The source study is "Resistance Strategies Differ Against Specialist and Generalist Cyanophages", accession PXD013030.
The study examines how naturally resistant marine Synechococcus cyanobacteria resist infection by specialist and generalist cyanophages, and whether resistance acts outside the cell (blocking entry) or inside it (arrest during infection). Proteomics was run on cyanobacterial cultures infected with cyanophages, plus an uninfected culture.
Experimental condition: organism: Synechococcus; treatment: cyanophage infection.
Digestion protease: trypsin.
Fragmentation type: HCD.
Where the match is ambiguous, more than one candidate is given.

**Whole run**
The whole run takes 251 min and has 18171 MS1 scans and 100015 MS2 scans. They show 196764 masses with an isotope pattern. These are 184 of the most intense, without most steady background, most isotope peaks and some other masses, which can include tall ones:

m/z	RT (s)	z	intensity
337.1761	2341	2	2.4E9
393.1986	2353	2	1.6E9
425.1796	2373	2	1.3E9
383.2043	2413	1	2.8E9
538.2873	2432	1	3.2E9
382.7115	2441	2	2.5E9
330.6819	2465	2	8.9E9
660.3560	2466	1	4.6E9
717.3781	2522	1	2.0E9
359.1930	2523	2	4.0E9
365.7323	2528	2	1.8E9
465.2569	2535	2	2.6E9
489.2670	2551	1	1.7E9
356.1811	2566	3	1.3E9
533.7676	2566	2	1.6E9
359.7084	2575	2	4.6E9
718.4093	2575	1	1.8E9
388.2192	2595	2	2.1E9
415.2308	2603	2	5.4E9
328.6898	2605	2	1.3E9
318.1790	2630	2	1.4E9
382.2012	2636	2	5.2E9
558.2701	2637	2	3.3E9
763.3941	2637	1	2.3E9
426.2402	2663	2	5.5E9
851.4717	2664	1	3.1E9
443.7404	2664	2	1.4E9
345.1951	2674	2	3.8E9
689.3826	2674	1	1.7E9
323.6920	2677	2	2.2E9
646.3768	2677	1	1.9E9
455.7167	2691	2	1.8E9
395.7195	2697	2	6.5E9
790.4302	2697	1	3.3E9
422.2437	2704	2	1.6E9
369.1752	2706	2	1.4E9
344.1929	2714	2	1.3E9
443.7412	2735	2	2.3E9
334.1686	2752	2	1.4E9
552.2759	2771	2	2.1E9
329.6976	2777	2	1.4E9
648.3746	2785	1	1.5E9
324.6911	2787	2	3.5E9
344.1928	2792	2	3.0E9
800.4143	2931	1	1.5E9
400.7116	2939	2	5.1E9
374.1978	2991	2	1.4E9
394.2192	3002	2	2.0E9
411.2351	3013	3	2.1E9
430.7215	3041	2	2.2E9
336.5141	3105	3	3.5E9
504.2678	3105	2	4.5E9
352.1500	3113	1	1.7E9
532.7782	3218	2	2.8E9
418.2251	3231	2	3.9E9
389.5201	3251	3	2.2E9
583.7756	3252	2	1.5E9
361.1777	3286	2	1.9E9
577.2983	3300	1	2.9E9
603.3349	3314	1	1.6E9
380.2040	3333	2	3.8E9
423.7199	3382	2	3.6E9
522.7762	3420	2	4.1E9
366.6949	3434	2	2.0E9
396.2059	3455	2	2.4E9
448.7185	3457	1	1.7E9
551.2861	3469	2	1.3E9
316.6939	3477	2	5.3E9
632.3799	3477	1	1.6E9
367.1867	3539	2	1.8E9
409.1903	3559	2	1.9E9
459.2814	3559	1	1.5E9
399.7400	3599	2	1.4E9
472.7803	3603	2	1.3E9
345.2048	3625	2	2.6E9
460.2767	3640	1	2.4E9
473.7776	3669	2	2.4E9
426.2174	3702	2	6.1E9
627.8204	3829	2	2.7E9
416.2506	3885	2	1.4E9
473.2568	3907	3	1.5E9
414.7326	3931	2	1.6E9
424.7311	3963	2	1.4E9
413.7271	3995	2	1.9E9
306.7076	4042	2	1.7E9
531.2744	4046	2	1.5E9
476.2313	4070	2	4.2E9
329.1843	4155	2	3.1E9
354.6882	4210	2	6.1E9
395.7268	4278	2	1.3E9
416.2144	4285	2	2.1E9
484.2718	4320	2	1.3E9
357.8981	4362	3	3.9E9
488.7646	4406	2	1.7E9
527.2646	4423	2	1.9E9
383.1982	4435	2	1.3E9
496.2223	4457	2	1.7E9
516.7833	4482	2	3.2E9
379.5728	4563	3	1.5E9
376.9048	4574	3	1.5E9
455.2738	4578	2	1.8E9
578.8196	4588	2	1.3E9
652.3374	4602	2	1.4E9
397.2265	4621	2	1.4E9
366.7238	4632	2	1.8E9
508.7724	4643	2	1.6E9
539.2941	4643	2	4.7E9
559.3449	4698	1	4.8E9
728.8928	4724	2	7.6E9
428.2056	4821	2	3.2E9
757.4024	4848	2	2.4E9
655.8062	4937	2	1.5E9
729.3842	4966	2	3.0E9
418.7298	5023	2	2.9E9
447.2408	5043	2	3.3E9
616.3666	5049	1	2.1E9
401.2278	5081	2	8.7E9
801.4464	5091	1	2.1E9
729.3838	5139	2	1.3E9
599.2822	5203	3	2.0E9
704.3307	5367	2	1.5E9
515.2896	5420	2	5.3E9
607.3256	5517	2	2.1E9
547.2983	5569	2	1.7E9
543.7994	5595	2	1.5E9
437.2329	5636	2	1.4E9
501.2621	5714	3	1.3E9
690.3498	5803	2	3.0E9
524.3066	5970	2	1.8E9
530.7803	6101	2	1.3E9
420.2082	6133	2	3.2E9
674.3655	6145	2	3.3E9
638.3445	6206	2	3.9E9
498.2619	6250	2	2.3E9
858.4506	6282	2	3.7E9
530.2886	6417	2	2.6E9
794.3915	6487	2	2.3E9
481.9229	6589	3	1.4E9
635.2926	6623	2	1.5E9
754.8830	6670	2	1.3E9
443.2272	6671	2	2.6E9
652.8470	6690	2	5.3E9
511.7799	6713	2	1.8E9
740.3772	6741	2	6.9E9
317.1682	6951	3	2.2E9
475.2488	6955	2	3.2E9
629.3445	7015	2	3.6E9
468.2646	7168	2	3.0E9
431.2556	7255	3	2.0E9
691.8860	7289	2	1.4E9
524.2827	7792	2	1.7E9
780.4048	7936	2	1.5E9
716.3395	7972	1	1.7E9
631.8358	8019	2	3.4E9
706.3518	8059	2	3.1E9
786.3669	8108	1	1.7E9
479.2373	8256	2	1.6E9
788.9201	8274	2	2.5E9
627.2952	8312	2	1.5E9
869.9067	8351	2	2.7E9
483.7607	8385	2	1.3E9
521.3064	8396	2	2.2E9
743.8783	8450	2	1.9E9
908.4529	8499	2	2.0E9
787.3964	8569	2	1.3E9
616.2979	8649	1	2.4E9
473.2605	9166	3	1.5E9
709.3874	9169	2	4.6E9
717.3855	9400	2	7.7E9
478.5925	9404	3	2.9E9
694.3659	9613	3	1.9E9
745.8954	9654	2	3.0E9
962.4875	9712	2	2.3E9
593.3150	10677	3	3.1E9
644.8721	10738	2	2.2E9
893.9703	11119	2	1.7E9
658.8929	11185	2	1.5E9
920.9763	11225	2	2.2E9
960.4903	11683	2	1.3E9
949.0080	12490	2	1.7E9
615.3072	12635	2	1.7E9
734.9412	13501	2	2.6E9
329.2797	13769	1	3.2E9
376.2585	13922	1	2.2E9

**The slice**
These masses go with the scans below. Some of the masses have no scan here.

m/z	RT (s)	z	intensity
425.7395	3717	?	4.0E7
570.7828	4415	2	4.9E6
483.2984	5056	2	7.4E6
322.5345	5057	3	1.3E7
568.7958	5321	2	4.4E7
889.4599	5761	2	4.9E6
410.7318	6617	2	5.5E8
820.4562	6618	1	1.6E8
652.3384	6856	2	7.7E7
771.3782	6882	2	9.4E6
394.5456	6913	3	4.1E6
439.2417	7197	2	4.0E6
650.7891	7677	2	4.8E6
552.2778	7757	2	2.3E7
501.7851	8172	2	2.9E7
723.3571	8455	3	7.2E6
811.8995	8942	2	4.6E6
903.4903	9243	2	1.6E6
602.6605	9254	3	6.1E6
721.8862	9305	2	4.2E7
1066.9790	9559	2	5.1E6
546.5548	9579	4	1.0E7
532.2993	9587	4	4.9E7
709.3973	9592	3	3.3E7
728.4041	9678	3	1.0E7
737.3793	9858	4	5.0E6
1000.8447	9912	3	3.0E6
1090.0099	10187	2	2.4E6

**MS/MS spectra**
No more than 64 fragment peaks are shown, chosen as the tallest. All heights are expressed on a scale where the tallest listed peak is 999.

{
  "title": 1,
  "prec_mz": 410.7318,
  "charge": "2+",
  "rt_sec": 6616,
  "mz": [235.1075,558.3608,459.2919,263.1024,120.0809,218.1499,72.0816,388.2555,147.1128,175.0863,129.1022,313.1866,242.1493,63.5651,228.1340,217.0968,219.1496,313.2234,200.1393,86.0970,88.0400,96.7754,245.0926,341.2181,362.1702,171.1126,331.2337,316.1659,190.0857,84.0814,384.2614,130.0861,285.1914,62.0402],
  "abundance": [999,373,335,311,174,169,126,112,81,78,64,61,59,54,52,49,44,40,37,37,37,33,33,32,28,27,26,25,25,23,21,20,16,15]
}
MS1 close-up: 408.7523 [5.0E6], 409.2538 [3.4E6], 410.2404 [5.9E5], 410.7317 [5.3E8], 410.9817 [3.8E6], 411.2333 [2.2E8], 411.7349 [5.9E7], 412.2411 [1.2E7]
Fragment matches:
- y1 +K, 147.1128
- y2 +A, 218.1499
- y3 +L, 331.2337
- y4 +G, 388.2555
- y5 +A, 459.2919
- y6 +V, 558.3608
- b2 +DF, 263.1024
- b3 +V, 362.1702
- y1-18, 129.1022
- y1-17, 130.0861
- y2-18, 200.1393
- y3-18, 313.2234
- b2-18, 245.0926
- a1, 88.0400
- a2, 235.1075
- int. VA, 171.1126
- int. VAG, 228.1340
- int. AGL, 242.1493
- int. AGLA, 313.1866
- int. VAGL, 341.2181
- imm. V, 72.0816
- imm. K-17, 84.0814
- imm. L/I, 86.0970
- imm. F, 120.0809
Peptide: DFVAGLAK
Confidence: 99%

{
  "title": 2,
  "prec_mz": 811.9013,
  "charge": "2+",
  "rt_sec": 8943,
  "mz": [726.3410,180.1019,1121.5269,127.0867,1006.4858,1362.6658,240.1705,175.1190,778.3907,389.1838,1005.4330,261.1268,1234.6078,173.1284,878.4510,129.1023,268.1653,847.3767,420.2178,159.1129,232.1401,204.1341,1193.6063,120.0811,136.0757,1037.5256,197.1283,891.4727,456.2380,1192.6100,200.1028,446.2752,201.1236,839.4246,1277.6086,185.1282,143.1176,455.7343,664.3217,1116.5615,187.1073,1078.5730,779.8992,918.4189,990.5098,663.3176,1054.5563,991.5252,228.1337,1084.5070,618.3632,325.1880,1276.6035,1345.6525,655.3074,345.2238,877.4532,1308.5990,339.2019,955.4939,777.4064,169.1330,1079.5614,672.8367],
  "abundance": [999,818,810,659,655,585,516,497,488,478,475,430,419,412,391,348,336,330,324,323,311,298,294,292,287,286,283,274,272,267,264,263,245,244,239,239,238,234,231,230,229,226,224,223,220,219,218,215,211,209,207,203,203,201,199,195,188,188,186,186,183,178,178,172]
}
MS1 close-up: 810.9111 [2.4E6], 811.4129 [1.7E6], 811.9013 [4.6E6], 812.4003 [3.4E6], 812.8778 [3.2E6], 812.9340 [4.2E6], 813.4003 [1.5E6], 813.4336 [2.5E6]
Fragment matches:
- y1 +R, 175.1190
- y2 +G, 232.1401
- y3 +L, 345.2238
- y4 +T, 446.2752
- y6 +TA, 618.3632
- y7 +C[+57.0215], 778.3907
- y8 +L, 891.4727
- y10 +DD, 1121.5269
- y11 +L, 1234.6078
- y12 +Q, 1362.6658
- b2 +LM[+15.9949], 261.1268
- b3 +Q, 389.1838
- b8, 1005.4330
- y12-17, 1345.6525
- y12-18^2+, 672.8367
- b2-64, 197.1283
- b3-64, 325.1880
- parent-64^2+, 779.8992
Peptide: LM[+15.9949]QLDDLC[+57.0215]TATLGR
Confidence: 99%

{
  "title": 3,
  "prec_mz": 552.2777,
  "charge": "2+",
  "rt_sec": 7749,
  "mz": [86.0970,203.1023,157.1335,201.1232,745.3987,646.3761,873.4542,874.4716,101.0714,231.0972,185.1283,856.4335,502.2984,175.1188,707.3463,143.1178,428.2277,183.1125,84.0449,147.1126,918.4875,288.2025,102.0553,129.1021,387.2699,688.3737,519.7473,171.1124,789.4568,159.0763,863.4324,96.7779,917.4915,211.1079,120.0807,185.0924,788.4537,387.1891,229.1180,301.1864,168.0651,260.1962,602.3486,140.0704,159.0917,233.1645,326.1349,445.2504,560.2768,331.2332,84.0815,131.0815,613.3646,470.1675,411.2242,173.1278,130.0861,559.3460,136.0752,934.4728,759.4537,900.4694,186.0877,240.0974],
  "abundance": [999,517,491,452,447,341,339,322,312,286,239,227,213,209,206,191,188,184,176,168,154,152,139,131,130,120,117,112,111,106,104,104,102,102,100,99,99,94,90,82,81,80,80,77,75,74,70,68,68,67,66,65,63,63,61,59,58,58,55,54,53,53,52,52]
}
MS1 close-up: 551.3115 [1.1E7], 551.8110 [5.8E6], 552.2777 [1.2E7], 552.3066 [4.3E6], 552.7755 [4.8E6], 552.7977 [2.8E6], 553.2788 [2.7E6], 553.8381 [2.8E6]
Fragment matches:
- y1 +R, 175.1188
- y2 +L, 288.2025
- y3 +V, 387.2699
- y4 +D, 502.2984
- y5 +W, 688.3737
- y6 +G, 745.3987
- y7 +Q, 873.4542
- b2 +TE, 231.0972
- y7-17, 856.4335
- y7-18^2+, 428.2277
- a2, 203.1023
- imm. E-18, 84.0449
- imm. L/I, 86.0970
- imm. Q, 101.0714
- imm. E, 102.0553
- imm. W, 159.0917
Peptide: TEQGWDVLR
Confidence: 99%

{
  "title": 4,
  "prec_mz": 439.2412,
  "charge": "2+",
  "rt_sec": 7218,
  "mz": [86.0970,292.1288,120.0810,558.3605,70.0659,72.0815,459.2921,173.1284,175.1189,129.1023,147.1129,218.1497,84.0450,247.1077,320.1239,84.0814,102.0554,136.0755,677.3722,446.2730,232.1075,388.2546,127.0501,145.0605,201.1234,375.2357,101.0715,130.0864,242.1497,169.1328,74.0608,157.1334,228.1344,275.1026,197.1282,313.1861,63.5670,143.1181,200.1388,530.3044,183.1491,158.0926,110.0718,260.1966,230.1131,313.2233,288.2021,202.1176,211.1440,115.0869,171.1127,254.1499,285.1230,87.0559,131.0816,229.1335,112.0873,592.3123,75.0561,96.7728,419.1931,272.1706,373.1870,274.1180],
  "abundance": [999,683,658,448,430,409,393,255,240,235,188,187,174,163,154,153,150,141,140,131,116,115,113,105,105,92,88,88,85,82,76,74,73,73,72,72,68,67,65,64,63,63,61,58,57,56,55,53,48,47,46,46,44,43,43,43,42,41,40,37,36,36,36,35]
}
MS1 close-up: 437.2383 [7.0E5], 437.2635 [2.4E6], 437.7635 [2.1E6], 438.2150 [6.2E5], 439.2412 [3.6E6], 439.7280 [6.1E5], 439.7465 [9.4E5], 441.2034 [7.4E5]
Relative to scan 1, the neutral mass is about 57.02 Da heavier. The peaks in common include scan 1's y1, y2, y4, y5 and y6. Moved by the same mass: that scan's b2 to 320.1239, b3 to 419.1931.
Fragment matches:
- y1 +K, 147.1129
- y2 +A, 218.1497
- y4 +GL, 388.2546
- y5 +A, 459.2921
- y6 +V, 558.3605
- b2 +[+57.0215]-DF, 320.1239
- b3 +V, 419.1931
- y1-18, 129.1023
- y1-17, 130.0864
- y2-18, 200.1388
- y2-17, 201.1234
- y3-18, 313.2233
- a1, 145.0605
- a2, 292.1288
- int. VA-28, 143.1181
- int. VA, 171.1127
- int. VAG, 228.1344
- int. AGL, 242.1497
- int. AGLA, 313.1861
- imm. V, 72.0815
- imm. K-17, 84.0814
- imm. L/I, 86.0970
- imm. F, 120.0810
Peptide: [+57.0215]-DFVAGLAK
Confidence: 60%
Alternative assignments: D[+57.0215]FVAGLAK, 10%
The site of the modification is ambiguous.

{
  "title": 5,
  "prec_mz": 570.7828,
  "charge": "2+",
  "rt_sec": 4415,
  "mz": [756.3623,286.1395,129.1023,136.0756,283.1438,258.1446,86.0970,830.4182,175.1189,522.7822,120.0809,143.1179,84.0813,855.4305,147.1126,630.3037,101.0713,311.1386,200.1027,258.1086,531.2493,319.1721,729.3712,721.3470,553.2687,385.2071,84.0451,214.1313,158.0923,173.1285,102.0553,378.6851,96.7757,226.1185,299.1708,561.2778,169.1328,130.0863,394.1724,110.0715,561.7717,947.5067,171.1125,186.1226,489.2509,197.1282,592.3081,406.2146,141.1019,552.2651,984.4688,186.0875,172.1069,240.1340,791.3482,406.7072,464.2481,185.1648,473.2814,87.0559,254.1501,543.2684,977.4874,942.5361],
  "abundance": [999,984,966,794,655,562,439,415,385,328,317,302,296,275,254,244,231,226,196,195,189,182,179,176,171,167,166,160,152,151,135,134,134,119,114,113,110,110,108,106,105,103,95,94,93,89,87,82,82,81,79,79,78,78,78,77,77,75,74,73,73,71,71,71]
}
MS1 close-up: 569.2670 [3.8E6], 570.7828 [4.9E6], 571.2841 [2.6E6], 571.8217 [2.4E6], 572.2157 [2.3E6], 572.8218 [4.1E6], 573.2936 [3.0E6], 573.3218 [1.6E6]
Fragment matches:
- y1 +K, 147.1126
- y3 +QM, 406.2146
- y4 +H, 543.2684
- y5 +S, 630.3037
- y6 +V, 729.3712
- y7 +T, 830.4182
- y8 +F, 977.4874
- y8^2+, 489.2509
- b2 +YF, 311.1386
- y1-18, 129.1023
- y1-17, 130.0863
- y7-18^2+, 406.7072
- b3-18, 394.1724
- a2, 283.1438
- parent-18^2+, 561.7717
- imm. Q-17, 84.0451
- imm. K-17, 84.0813
- imm. Q, 101.0713
- imm. H, 110.0715
- imm. F, 120.0809
- imm. Y, 136.0756
Peptide: YFTVSHQMK
Confidence: 90%

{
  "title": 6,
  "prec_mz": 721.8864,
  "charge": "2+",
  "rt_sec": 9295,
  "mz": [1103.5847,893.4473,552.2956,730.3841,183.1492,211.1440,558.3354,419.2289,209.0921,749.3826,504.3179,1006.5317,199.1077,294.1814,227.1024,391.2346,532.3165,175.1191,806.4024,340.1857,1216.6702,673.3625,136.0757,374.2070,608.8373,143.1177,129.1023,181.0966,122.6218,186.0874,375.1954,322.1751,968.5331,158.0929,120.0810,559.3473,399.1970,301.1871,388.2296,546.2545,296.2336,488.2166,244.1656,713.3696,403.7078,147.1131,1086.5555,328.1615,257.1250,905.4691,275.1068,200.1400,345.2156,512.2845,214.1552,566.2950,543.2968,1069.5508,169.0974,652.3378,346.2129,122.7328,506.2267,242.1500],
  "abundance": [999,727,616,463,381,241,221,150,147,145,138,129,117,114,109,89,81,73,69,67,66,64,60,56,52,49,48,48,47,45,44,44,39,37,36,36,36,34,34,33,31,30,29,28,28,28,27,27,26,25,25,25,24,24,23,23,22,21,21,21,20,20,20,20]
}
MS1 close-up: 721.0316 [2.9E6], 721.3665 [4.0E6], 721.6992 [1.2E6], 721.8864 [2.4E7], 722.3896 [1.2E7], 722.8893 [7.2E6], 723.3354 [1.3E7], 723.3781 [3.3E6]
Fragment matches:
- y1 +R, 175.1191
- y3 +NV, 388.2296
- y5 +GL, 558.3354
- y6 +D, 673.3625
- y7 +G, 730.3841
- y8 +Y, 893.4473
- y9 +L, 1006.5317
- y10 +P, 1103.5847
- y10^2+, 552.2956
- y11 +I, 1216.6702
- y11^2+, 608.8373
- b2 +EP, 227.1024
- b3 +I, 340.1857
- y1-17, 158.0929
- y10-17, 1086.5555
- b2-18, 209.0921
- b3-18, 322.1751
- b4-18, 419.2289
- b5-18, 532.3165
- a2, 199.1077
- parent-17^2+, 713.3696
- int. PI-28, 183.1492
- int. PI, 211.1440
- int. PLY, 374.2070
- int. PLYGD, 546.2545
- imm. Y, 136.0757
Peptide: EPIPLYGDGLNVR
Confidence: 99%

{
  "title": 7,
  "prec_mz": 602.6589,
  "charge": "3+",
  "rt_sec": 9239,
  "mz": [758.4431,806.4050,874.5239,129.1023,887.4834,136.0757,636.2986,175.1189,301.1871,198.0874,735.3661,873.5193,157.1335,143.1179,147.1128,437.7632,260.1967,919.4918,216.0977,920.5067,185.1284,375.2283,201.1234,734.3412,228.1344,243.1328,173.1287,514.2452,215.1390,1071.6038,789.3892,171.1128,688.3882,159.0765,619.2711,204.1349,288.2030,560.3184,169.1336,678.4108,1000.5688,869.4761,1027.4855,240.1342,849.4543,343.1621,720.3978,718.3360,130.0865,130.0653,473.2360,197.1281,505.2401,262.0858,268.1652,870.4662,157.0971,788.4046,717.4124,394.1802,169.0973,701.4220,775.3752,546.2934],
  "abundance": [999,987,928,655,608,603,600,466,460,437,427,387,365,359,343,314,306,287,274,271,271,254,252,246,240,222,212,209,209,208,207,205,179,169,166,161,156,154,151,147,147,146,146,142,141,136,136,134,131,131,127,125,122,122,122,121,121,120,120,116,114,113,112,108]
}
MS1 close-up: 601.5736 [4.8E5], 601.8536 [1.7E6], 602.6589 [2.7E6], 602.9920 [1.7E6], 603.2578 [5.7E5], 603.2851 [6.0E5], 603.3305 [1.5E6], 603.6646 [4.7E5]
Fragment matches:
- y1 +K, 147.1128
- y2 +I, 260.1967
- y3 +D, 375.2283
- y6 +VNL, 701.4220
- y7 +G, 758.4431
- y8 +E, 887.4834
- y9 +L, 1000.5688
- y10 +A, 1071.6038
- b4, 473.2360
- b5 +Y, 636.2986
- b6 +V, 735.3661
- b7 +A, 806.4050
- b8 +L, 919.4918
- y1-18, 129.1023
- y1-17, 130.0865
- y8-18, 869.4761
- b5-17, 619.2711
- b6-17, 718.3360
- int. VA-28, 143.1179
- int. GV, 157.0971
- int. AL-28, 157.1335
- int. VA, 171.1128
- int. AL, 185.1284
- int. LE-28, 215.1390
- int. NL, 228.1344
- int. LE, 243.1328
- int. NLD, 343.1621
- imm. Y, 136.0757
Peptide: KTENYVALEGVNLDIK
Confidence: 99%

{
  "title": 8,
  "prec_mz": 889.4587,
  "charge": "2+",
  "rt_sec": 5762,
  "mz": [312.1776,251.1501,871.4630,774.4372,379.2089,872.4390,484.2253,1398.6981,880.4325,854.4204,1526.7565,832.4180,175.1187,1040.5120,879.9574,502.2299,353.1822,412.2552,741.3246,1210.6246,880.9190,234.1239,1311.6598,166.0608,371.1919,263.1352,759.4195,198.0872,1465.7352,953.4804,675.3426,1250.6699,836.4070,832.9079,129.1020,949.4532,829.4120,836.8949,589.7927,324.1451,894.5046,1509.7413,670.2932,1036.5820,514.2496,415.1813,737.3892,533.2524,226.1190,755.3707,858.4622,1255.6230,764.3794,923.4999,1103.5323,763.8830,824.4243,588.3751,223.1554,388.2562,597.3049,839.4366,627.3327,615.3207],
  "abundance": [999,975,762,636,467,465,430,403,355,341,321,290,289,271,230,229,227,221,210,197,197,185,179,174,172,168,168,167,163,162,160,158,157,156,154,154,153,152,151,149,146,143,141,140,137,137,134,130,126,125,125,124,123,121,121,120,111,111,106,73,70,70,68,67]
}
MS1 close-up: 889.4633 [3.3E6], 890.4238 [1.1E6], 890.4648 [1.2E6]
Fragment matches:
- y1 +R, 175.1187
- y2 +H, 312.1776
- y4 +GD, 484.2253
- y6 +AD, 670.2932
- y7 +A, 741.3246
- y8 +L, 854.4204
- y9 +V, 953.4804
- y10 +S, 1040.5120
- y12 +GL, 1210.6246
- y13 +T, 1311.6598
- y14 +S, 1398.6981
- y15 +Q, 1526.7565
- y15^2+, 763.8830
- y16^2+ +H, 832.4180
- b2 +LH, 251.1501
- b3 +Q, 379.2089
- b7, 737.3892
- b8 +S, 824.4243
- b9 +V, 923.4999
- b10 +L, 1036.5820
- b15, 1465.7352
- y8-18, 836.4070
- y12-17^2+, 597.3049
- y15-17, 1509.7413
- y15-17^2+, 755.3707
- a2, 223.1554
- parent-18^2+, 879.9574
- parent-17^2+, 880.4325
- int. LAAD, 371.1919
- y15^2+ iso1, 764.3794
Peptide: LHQSTGLSVLAADGDHR via the M+1 peak
Confidence: 99%

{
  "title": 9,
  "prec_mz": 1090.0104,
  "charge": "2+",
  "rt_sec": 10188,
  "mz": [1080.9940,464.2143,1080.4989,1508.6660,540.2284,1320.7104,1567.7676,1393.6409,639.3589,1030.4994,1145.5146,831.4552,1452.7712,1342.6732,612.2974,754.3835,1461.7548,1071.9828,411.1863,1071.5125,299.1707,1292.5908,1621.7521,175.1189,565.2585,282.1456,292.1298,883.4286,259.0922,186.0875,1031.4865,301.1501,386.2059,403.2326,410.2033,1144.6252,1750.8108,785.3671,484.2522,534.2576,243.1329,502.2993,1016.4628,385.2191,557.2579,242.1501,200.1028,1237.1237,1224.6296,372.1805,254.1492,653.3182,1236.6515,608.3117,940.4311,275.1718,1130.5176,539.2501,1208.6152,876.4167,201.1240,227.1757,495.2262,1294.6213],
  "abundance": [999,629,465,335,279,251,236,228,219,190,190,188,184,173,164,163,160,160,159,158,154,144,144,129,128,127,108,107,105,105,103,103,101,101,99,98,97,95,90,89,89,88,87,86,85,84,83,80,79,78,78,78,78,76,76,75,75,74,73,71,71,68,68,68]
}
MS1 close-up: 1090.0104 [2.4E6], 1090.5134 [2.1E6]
Fragment matches:
- y2 +QK, 275.1718
- y3 +Q, 403.2326
- y4 +V, 502.2993
- y5 +H, 639.3589
- y6 +D, 754.3835
- y7 +E, 883.4286
- y8 +F, 1030.4994
- y9 +D, 1145.5146
- y10 +F, 1292.5908
- y11 +T, 1393.6409
- y12 +D, 1508.6660
- y13 +L, 1621.7521
- y14 +E, 1750.8108
- y15^2+ +E, 940.4311
- b2 +QG, 186.0875
- b3 +L, 299.1707
- b5 +EE, 557.2579
- b7 +LD, 785.3671
- b17^2+, 1016.4628
- y3-18, 385.2191
- y3-17, 386.2059
- b3-17, 282.1456
- b4-18, 410.2033
- b4-17, 411.1863
- b5-18, 539.2501
- b5-17, 540.2284
- b6-17, 653.3182
- parent-18^2+, 1080.4989
- parent-17^2+, 1080.9940
- int. LE, 243.1329
- int. EE, 259.0922
- int. LEE, 372.1805
Peptide: QGLEELDTFDFEDHVQQK via the M+1 peak
Confidence: 99%

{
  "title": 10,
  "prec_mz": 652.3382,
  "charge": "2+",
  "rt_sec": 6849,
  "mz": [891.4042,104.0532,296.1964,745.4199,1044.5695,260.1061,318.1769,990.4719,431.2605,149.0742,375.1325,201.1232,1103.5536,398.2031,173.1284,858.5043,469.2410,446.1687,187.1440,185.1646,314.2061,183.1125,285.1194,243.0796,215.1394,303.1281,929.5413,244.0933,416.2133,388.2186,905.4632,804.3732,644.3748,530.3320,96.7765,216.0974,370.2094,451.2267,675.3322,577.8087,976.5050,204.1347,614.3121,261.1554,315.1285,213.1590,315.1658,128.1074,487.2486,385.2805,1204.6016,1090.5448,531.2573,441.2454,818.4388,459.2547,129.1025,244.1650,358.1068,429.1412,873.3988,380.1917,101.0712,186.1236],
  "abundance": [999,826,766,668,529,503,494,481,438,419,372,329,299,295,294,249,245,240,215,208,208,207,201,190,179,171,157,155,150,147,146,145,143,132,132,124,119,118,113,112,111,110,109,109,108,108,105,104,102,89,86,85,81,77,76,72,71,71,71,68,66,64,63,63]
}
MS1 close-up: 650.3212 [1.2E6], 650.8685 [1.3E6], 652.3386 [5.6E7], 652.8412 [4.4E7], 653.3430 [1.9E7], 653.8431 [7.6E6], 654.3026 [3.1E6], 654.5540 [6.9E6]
Fragment matches: no assignments
Peptide: unassigned

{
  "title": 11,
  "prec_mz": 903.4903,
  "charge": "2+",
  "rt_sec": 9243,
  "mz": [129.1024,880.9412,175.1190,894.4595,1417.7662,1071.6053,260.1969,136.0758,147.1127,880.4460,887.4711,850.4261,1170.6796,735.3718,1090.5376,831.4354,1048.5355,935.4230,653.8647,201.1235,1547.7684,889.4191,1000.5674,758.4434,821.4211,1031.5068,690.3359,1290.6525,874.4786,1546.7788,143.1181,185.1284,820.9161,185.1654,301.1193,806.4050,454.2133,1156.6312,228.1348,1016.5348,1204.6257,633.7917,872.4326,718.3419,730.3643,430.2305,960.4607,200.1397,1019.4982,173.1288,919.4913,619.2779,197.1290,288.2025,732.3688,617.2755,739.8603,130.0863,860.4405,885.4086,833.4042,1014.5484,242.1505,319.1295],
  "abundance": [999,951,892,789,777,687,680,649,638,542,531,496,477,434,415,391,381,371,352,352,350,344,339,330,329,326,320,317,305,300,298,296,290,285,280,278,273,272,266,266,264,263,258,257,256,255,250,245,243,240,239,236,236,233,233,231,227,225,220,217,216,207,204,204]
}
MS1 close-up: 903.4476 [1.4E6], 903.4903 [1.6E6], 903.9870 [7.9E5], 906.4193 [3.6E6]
The same neutral mass as scan 7, in a different charge state and at about the same time. Shared peaks include that scan's b6, b7, b8, y1, y2, y7, y9 and y10.
Fragment matches:
- y1 +K, 147.1127
- y2 +I, 260.1969
- y7, 758.4434
- y9 +LE, 1000.5674
- y10 +A, 1071.6053
- y11 +V, 1170.6796
- b6, 735.3718
- b7 +A, 806.4050
- b8 +L, 919.4913
- b9 +E, 1048.5355
- b11 +GV, 1204.6257
- b14 +NLD, 1546.7788
- y1-18, 129.1024
- y1-17, 130.0863
- b5-17, 619.2779
- b6-17, 718.3419
- b9-17, 1031.5068
- b15-18^2+, 821.4211
- imm. Y, 136.0758
Peptide: KTENYVALEGVNLDIK
Confidence: 99%

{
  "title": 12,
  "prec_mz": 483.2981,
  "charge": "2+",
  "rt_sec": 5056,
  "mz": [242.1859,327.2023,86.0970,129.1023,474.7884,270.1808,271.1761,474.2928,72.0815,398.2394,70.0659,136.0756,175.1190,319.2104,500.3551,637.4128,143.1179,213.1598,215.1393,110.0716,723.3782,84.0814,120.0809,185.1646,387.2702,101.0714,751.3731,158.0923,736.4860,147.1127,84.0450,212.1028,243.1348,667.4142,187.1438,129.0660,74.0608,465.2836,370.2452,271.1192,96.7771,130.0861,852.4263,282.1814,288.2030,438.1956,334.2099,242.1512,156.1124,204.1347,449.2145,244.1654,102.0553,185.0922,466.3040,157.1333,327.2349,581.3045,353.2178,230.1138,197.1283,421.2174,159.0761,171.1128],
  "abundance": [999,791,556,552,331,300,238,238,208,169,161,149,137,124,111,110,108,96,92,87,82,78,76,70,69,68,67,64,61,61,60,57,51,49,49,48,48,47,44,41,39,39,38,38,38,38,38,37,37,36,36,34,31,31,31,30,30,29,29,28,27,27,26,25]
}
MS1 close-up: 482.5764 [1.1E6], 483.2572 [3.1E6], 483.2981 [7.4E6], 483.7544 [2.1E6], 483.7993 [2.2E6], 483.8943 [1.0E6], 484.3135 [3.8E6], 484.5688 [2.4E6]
Fragment matches:
- y1 +R, 175.1190
- y2 +L, 288.2030
- y3 +V, 387.2702
- y4 +L, 500.3551
- y5 +H, 637.4128
- y5^2+, 319.2104
- y6 +V, 736.4860
- b2 +QT, 230.1138
- y1-17, 158.0923
- y2-17, 271.1761
- y3-17, 370.2452
- b2-18, 212.1028
- b4-17, 449.2145
- a1, 101.0714
- parent-18^2+, 474.2928
- parent-17^2+, 474.7884
- imm. V, 72.0815
- imm. T, 74.0608
- imm. Q-17, 84.0450
- imm. L/I, 86.0970
- imm. H, 110.0716
Peptide: QTVHLVLR
Confidence: 99%

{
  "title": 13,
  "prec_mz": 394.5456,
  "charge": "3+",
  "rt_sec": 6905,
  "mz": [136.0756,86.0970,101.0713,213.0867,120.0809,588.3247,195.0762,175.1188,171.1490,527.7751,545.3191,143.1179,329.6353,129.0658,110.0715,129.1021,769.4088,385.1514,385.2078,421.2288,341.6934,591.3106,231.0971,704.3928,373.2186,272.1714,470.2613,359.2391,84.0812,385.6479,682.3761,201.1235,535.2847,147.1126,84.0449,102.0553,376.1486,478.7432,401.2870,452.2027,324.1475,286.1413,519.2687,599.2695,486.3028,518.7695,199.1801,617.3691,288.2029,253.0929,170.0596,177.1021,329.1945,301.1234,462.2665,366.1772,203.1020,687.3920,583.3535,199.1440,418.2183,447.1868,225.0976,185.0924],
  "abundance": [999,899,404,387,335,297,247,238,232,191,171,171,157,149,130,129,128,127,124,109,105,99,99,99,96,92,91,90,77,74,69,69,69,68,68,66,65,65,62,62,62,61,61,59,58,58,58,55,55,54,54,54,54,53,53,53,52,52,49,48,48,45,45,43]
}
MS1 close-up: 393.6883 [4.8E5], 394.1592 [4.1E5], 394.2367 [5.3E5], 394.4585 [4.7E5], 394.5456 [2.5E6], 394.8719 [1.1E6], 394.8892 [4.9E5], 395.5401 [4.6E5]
Fragment matches:
- y1 +R, 175.1188
- y2 +L, 288.2029
- y3 +A, 359.2391
- y4 +W, 545.3191
- y5 +H, 682.3761
- y5^2+, 341.6934
- y6 +S, 769.4088
- y6^2+, 385.2078
- y8^2+ +GI, 470.2613
- b2 +GA, 129.0658
- y9-17^2+, 518.7695
- b3-18, 225.0976
- a2, 101.0713
- parent^2+, 591.3106
- imm. L/I, 86.0970
- imm. H, 110.0715
- y9-17^2+ iso1, 519.2687
Peptide: GANGISHWALR
Confidence: 98%

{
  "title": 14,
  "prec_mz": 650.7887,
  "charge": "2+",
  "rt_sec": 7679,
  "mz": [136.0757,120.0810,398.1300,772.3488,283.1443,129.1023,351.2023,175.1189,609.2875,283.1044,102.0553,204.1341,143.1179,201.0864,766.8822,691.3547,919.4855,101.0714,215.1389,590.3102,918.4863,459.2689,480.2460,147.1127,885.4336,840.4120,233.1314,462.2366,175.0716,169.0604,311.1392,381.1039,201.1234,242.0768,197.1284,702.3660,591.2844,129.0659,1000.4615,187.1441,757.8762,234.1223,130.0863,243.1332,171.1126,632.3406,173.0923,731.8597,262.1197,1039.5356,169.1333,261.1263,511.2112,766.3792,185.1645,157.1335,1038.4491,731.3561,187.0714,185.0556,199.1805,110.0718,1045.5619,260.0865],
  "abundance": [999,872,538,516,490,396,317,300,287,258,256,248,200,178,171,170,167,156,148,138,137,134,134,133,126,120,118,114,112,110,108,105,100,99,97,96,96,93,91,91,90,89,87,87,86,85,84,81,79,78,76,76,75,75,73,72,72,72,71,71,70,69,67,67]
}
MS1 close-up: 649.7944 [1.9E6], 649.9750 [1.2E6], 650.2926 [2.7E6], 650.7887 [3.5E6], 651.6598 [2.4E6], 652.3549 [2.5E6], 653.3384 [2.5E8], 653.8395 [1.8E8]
Fragment matches:
- y1 +K, 147.1127
- y3 +E[+57.0215]F, 480.2460
- y4 +E, 609.2875
- y5 +Y, 772.3488
- y6 +L, 885.4336
- y7 +D, 1000.4615
- b2 +EG, 187.0714
- y1-18, 129.1023
- y1-17, 130.0863
- y3-18, 462.2366
- b2-18, 169.0604
- b3-18, 283.1044
- b4-18, 398.1300
- b5-18, 511.2112
- a1, 102.0553
- imm. F, 120.0810
- imm. Y, 136.0757
Peptide: EGNDLYEE[+57.0215]FK
Confidence: 30%

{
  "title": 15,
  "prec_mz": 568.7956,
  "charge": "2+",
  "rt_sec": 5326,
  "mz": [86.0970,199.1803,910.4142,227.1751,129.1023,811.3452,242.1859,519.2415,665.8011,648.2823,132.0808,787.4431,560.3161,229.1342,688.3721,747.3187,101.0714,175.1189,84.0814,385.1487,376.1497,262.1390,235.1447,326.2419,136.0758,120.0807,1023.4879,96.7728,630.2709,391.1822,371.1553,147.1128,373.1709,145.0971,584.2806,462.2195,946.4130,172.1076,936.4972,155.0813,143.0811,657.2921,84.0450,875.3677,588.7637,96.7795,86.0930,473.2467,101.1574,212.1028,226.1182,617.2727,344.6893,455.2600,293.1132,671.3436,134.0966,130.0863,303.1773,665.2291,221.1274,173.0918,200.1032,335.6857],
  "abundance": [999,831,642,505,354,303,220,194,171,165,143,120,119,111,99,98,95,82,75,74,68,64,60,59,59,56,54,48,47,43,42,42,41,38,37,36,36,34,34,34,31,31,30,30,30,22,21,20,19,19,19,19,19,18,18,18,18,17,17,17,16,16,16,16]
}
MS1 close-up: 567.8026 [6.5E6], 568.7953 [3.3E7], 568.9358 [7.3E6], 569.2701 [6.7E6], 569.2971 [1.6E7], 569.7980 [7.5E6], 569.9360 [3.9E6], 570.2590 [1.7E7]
Fragment matches:
- y1 +K, 147.1128
- y2 +D, 262.1390
- y3 +E, 391.1822
- y4 +A, 462.2195
- y5 +G, 519.2415
- y6 +E, 648.2823
- y7 +Y, 811.3452
- y8 +V, 910.4142
- y9 +I, 1023.4879
- b2 +II, 227.1751
- b3 +V, 326.2419
- y1-18, 129.1023
- y1-17, 130.0863
- y3-18, 373.1709
- y6-18, 630.2709
- a2, 199.1803
- int. YE, 293.1132
- imm. E-18, 84.0450
- imm. K-17, 84.0814
- imm. L/I, 86.0970
- imm. Y, 136.0758
Peptide: IIVYEGAEDK
Confidence: 99%

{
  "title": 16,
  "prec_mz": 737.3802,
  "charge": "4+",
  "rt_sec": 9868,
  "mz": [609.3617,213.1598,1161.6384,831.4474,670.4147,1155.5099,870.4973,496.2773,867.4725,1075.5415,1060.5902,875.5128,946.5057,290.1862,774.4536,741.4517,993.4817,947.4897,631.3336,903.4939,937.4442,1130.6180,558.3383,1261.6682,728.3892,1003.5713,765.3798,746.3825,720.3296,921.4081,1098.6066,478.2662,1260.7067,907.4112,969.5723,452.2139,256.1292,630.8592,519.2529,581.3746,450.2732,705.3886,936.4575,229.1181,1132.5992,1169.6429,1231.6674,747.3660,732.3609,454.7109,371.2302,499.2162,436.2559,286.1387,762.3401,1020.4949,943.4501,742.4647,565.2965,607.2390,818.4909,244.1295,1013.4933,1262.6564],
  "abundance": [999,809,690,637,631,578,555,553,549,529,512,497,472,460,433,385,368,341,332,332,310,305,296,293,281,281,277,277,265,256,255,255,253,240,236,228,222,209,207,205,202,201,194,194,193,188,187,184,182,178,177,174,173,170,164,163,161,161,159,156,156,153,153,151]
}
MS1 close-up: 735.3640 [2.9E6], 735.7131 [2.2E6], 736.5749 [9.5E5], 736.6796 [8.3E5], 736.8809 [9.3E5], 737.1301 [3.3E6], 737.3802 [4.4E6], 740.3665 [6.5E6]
Fragment matches:
- y6, 670.4147
- y7 +A, 741.4517
- y7^2+, 371.2302
- y8 +E, 870.4973
- y9 +V, 969.5723
- y10 +E, 1098.6066
- y11 +A, 1169.6429
- y16^2+, 867.4725
- b3-18, 256.1292
Peptide: SSVPNEASPVNQPPEQIAEVEAPVVEVK via the M+3 peak
Confidence: 70%
Alternative assignments: SSVPN[+0.9840]EASPVNQPPEQIAEVEAPVVEVK via the M+2 peak, 10%; SSVPNEASPVN[+0.9840]QPPEQIAEVEAPVVEVK via the M+2 peak, 10%
The 1 Da shift has two readings: isotope or deamidation.

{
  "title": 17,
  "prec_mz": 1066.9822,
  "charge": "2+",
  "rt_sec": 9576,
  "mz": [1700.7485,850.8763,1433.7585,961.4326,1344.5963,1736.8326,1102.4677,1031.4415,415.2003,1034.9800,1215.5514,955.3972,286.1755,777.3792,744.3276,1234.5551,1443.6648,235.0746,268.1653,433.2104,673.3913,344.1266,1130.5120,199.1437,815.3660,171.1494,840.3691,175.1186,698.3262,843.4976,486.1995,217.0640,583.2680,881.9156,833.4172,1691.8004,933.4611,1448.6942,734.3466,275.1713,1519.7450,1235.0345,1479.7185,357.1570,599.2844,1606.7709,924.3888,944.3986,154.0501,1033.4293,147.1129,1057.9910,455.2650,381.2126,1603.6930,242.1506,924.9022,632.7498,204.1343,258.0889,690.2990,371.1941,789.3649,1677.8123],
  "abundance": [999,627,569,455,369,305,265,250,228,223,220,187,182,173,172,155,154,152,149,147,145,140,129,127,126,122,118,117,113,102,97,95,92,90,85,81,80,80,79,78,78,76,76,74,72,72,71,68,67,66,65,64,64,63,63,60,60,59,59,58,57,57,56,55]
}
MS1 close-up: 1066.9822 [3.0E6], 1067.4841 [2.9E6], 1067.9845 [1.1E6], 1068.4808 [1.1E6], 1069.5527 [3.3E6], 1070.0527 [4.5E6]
Fragment matches:
- y1 +K, 147.1129
- y3 +AY, 381.2126
- y5 +SD, 583.2680
- y7 +EQ, 840.3691
- y8 +D, 955.3972
- y9 +F, 1102.4677
- y10 +L, 1215.5514
- y11 +E, 1344.5963
- y12 +V, 1443.6648
- y13 +C[+57.0215], 1603.6930
- y14 +P, 1700.7485
- y14^2+, 850.8763
- y15^2+ +M[+15.9949], 924.3888
- b2 +VV, 199.1437
- b3 +S, 286.1755
- b4 +M[+15.9949], 433.2104
- b6 +PC[+57.0215], 690.2990
- b7 +V, 789.3649
- b3-18, 268.1653
- b4-18, 415.2003
- a2, 171.1494
- parent-64^2+, 1034.9800
- int. SM[+15.9949]-18, 217.0640
- int. SM[+15.9949], 235.0746
- int. PC[+57.0215], 258.0889
- int. PC[+57.0215]V, 357.1570
- int. PC[+57.0215]VE, 486.1995
- int. PC[+57.0215]VEL, 599.2844
Peptide: VVSM[+15.9949]PC[+57.0215]VELFDEQSDAYK
Confidence: 99%

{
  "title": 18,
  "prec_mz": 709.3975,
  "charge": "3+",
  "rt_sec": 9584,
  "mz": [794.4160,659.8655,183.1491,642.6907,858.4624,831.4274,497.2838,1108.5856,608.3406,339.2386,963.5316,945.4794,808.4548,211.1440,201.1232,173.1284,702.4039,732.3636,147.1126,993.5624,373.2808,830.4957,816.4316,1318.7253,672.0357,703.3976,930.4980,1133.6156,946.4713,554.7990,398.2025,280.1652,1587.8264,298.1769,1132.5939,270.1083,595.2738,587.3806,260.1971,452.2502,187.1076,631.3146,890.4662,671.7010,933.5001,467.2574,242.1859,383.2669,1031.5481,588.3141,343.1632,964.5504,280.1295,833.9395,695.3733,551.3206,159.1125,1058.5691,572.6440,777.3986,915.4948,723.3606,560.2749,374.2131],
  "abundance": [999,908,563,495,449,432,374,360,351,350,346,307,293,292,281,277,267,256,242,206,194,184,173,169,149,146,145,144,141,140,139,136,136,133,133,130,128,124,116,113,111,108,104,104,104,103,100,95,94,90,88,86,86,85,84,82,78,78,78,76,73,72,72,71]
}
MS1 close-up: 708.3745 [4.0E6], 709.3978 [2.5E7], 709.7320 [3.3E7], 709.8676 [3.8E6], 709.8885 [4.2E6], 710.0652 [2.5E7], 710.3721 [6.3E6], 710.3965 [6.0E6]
Fragment matches:
- y1 +K, 147.1126
- y2 +L, 260.1971
- y3 +L, 373.2808
- y5 +VD, 587.3806
- y6 +D, 702.4039
- y7 +K, 830.4957
- y8 +Y, 993.5624
- y8^2+, 497.2838
- y9 +D, 1108.5856
- y9^2+, 554.7990
- y11 +PI, 1318.7253
- y11^2+, 659.8655
- y14 +PGD, 1587.8264
- y14^2+, 794.4160
- y15^2+ +K, 858.4624
- y17^2+ +PI, 963.5316
- y17^3+, 642.6907
- y18^3+ +S, 671.7010
- b2 +LS, 201.1232
- b3 +P, 298.1769
- b8, 808.4548
- b11 +PID, 1133.6156
- y2-18, 242.1859
- b3-18, 280.1652
- a2, 173.1284
- parent-18^3+, 703.3976
- int. PI-28, 183.1491
- int. PI, 211.1440
- int. PGD, 270.1083
- int. PIK, 339.2386
- int. KPGD, 398.2025
- int. PGDPID, 595.2738
- int. PIKPGD, 608.3406
- y18^3+ iso1, 672.0357
Peptide: LSPIKPGDPIDYKDVDLLK
Confidence: 99%

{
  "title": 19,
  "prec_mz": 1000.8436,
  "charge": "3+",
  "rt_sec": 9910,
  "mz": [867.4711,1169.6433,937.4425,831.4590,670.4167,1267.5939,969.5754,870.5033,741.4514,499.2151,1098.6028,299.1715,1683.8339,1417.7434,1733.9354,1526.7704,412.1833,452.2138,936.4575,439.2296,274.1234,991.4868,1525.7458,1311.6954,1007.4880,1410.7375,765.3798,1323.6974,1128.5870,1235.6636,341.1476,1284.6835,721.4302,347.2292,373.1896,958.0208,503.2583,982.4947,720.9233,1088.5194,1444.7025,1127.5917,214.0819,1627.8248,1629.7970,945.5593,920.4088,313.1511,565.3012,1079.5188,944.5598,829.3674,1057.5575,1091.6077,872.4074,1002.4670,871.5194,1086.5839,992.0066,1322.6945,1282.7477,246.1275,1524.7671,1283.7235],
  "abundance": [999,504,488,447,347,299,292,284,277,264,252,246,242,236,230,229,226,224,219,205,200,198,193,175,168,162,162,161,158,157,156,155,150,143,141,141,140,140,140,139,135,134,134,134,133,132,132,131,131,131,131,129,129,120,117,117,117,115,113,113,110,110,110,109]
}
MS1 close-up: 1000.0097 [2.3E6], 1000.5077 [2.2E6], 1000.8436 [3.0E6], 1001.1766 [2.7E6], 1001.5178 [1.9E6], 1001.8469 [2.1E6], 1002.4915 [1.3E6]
Fragment matches:
- y6, 670.4167
- y7 +A, 741.4514
- y8 +E, 870.5033
- y9 +V, 969.5754
- y10 +E, 1098.6028
- y11 +A, 1169.6433
- y16, 1733.9354
- y16^2+, 867.4711
- y20^2+, 1086.5839
- b8, 829.3674
- b12, 1267.5939
- b2-18, 214.0819
- b3-18, 313.1511
- b10-18, 1007.4880
- int. PNE, 341.1476
- int. PNEA, 412.1833
- int. PVNQ, 439.2296
- int. QPPE, 452.2138
- int. PNEAS, 499.2151
- int. PPEQI, 565.3012
Peptide: [+57.0215]-SSVPNEASPVNQPPEQIAEVEAPVVEVK
Confidence: 35%

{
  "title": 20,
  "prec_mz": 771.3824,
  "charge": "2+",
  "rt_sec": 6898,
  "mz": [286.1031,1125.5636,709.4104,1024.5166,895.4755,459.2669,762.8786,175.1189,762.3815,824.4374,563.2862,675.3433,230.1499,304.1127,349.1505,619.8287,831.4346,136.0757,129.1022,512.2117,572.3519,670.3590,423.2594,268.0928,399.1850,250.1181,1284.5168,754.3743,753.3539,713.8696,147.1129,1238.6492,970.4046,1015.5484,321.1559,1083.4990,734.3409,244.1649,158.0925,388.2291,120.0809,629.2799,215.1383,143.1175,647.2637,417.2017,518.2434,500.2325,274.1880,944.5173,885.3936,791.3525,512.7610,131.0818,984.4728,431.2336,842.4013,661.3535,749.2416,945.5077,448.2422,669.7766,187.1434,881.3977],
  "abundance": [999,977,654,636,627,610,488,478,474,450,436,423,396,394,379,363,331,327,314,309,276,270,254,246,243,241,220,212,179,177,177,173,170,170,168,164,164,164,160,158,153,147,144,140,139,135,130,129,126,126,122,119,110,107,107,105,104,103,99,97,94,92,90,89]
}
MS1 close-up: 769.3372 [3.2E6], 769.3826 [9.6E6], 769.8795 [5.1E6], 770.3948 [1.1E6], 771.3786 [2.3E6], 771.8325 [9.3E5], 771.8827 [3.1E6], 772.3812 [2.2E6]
Fragment matches:
- y1 +R, 175.1189
- y2 +V, 274.1880
- y3 +N, 388.2291
- y4 +A, 459.2669
- y5 +I, 572.3519
- y6 +H, 709.4104
- y7 +D, 824.4374
- y8 +A, 895.4755
- y8^2+, 448.2422
- y9 +E, 1024.5166
- y9^2+, 512.7610
- y10 +T, 1125.5636
- y10^2+, 563.2862
- y11 +L, 1238.6492
- y11^2+, 619.8287
- y12^2+ +T, 670.3590
- y13^2+ +S, 713.8696
- b3 +DST, 304.1127
- b4 +L, 417.2017
- b5 +T, 518.2434
- b9, 970.4046
- b10 +I, 1083.4990
- y1-17, 158.0925
- y12-18^2+, 661.3535
- b3-18, 286.1031
- b4-18, 399.1850
- b5-18, 500.2325
- b6-18, 629.2799
- parent-18^2+, 762.3815
- int. TL-28, 187.1434
- int. TL, 215.1383
- parent-18^2+ iso1, 762.8786
Peptide: DSTLTEADHIANVR
Confidence: 99%

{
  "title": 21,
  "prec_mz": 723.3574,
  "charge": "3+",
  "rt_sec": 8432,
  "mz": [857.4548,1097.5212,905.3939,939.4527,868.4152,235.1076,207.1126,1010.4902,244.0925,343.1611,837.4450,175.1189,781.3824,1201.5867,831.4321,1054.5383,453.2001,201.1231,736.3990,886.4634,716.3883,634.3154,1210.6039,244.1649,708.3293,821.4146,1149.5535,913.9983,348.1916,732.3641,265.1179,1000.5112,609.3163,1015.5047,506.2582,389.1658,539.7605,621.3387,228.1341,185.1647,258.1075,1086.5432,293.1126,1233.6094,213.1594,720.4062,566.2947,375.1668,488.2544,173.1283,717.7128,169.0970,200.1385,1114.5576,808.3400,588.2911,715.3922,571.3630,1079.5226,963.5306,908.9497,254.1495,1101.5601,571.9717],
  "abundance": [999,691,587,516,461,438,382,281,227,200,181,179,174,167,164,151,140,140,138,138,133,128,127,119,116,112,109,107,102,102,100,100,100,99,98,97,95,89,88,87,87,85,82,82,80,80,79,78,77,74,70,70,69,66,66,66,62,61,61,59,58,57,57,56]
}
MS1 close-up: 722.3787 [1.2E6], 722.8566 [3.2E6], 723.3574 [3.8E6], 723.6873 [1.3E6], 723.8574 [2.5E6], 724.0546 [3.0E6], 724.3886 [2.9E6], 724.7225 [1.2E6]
Fragment matches: no assignments
Peptide: no reliable match
Several fragments fit a peptide of similar m/z: SFISAASFQETTR, charge 2, m/z 722.86; its peaks: y1 175.1189, b2 235.1076, b3 348.1916, b5 506.2582, y5 634.3154, y6 781.3824, y7 868.4152, b9 939.4527, y9 1010.4902, y10 1097.5212, y11 1210.6039

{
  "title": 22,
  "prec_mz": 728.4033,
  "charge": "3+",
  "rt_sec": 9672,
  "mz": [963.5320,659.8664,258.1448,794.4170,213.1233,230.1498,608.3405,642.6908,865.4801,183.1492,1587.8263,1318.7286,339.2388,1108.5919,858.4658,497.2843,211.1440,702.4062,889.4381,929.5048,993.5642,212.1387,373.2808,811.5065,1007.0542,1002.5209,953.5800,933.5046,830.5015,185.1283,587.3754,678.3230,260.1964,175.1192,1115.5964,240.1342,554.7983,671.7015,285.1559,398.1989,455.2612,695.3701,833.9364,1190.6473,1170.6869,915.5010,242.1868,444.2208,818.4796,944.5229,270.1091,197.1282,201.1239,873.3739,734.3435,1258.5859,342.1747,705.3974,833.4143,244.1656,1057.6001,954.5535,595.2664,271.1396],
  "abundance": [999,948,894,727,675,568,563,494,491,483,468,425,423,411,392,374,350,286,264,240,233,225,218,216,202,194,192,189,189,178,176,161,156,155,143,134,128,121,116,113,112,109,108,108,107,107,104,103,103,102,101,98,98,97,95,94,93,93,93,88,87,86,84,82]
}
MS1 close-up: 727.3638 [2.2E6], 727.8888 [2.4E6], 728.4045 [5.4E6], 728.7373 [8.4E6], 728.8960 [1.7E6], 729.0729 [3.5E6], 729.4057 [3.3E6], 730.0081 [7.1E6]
Compared with scan 18, this peptide measures about 57.02 Da heavier. The peaks in common include scan 18's y11, y11^2+, y14, y14^2+, y15^2+, y17^2+, y17^3+ and y18^3+. Moved by the same mass: that scan's b2 to 258.1448, b8 to 865.4801, b11 to 1190.6473.
Fragment matches:
- y2 +LK, 260.1964
- y3 +L, 373.2808
- y5 +VD, 587.3754
- y6 +D, 702.4062
- y7 +K, 830.5015
- y8 +Y, 993.5642
- y8^2+, 497.2843
- y9 +D, 1108.5919
- y9^2+, 554.7983
- y11 +PI, 1318.7286
- y11^2+, 659.8664
- y14 +PGD, 1587.8263
- y14^2+, 794.4170
- y15^2+ +K, 858.4658
- y17^2+ +PI, 963.5320
- y17^3+, 642.6908
- y18^2+ +S, 1007.0542
- y18^3+, 671.7015
- b2 +[+57.0215]-LS, 258.1448
- b8, 865.4801
- b11 +PID, 1190.6473
- y2-18, 242.1868
- b2-18, 240.1342
- b9-18, 944.5229
- b10-18, 1057.6001
- a2, 230.1498
- int. PI-28, 183.1492
- int. PI, 211.1440
- int. PGD, 270.1091
- int. PIK, 339.2388
- int. PIKPGD, 608.3405
Peptide: [+57.0215]-LSPIKPGDPIDYKDVDLLK
Confidence: 85%

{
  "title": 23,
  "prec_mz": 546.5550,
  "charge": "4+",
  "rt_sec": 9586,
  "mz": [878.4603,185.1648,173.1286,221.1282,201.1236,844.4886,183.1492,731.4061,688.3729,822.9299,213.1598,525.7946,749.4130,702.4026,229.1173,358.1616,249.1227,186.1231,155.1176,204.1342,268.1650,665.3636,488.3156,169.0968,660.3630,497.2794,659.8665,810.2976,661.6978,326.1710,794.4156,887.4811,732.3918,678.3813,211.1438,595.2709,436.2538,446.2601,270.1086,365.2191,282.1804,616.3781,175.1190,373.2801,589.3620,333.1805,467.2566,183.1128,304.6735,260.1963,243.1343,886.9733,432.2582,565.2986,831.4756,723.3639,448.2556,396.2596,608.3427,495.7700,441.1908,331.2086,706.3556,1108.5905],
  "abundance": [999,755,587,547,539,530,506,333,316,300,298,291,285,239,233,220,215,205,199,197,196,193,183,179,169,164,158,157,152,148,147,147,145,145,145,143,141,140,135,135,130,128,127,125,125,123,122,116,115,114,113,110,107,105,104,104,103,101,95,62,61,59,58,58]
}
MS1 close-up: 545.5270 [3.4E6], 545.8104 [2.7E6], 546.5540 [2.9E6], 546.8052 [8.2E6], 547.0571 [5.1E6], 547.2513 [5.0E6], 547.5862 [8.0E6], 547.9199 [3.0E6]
Fragment matches:
- y2 +LK, 260.1963
- y3 +L, 373.2801
- y6 +DVD, 702.4026
- y8^2+ +YK, 497.2794
- y9 +D, 1108.5905
- y11^2+ +PI, 659.8665
- y14^2+ +PGD, 794.4156
- y15^2+ +K[+57.0215], 886.9733
- y17^3+ +PI, 661.6978
- b2 +LS, 201.1236
- y15-17^2+, 878.4603
- b2-18, 183.1128
- b13-18^2+, 732.3918
- a2, 173.1286
- int. PGD, 270.1086
- int. DPI, 326.1710
- int. PIK[+57.0215], 396.2596
- int. PGDPID, 595.2709
- int. PIK[+57.0215]PGD, 665.3636
- y11^2+ iso1, 660.3630
- y15^2+ iso1, 887.4811
Peptide: LSPIK[+57.0215]PGDPIDYKDVDLLK
Confidence: 50%
Alternative assignments: LSPIKPGD[+57.0215]PIDYKDVDLLK, 20%
The site of the modification is ambiguous.

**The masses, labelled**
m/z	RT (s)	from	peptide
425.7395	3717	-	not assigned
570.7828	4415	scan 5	YFTVSHQMK
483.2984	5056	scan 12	QTVHLVLR
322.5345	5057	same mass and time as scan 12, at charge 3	QTVHLVLR
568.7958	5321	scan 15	IIVYEGAEDK
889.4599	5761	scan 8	LHQSTGLSVLAADGDHR via the M+1 peak
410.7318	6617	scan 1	DFVAGLAK
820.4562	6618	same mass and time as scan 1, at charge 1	DFVAGLAK
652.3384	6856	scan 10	not assigned
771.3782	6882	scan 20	DSTLTEADHIANVR
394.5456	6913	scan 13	GANGISHWALR
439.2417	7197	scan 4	[+57.0215]-DFVAGLAK (uncertain)
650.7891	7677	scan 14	EGNDLYEE[+57.0215]FK (only a guess)
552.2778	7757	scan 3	TEQGWDVLR
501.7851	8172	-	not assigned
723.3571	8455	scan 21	not assigned
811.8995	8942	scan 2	LM[+15.9949]QLDDLC[+57.0215]TATLGR
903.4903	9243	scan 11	KTENYVALEGVNLDIK
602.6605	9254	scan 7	KTENYVALEGVNLDIK
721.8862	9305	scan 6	EPIPLYGDGLNVR
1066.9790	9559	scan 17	VVSM[+15.9949]PC[+57.0215]VELFDEQSDAYK
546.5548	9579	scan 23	LSPIK[+57.0215]PGDPIDYKDVDLLK (only a guess)
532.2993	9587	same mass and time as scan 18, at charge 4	LSPIKPGDPIDYKDVDLLK
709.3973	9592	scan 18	LSPIKPGDPIDYKDVDLLK
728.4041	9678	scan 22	[+57.0215]-LSPIKPGDPIDYKDVDLLK
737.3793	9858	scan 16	SSVPNEASPVNQPPEQIAEVEAPVVEVK via the M+3 peak (uncertain)
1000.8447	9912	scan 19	[+57.0215]-SSVPNEASPVNQPPEQIAEVEAPVVEVK (only a guess)
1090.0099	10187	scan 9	QGLEELDTFDFEDHVQQK via the M+1 peak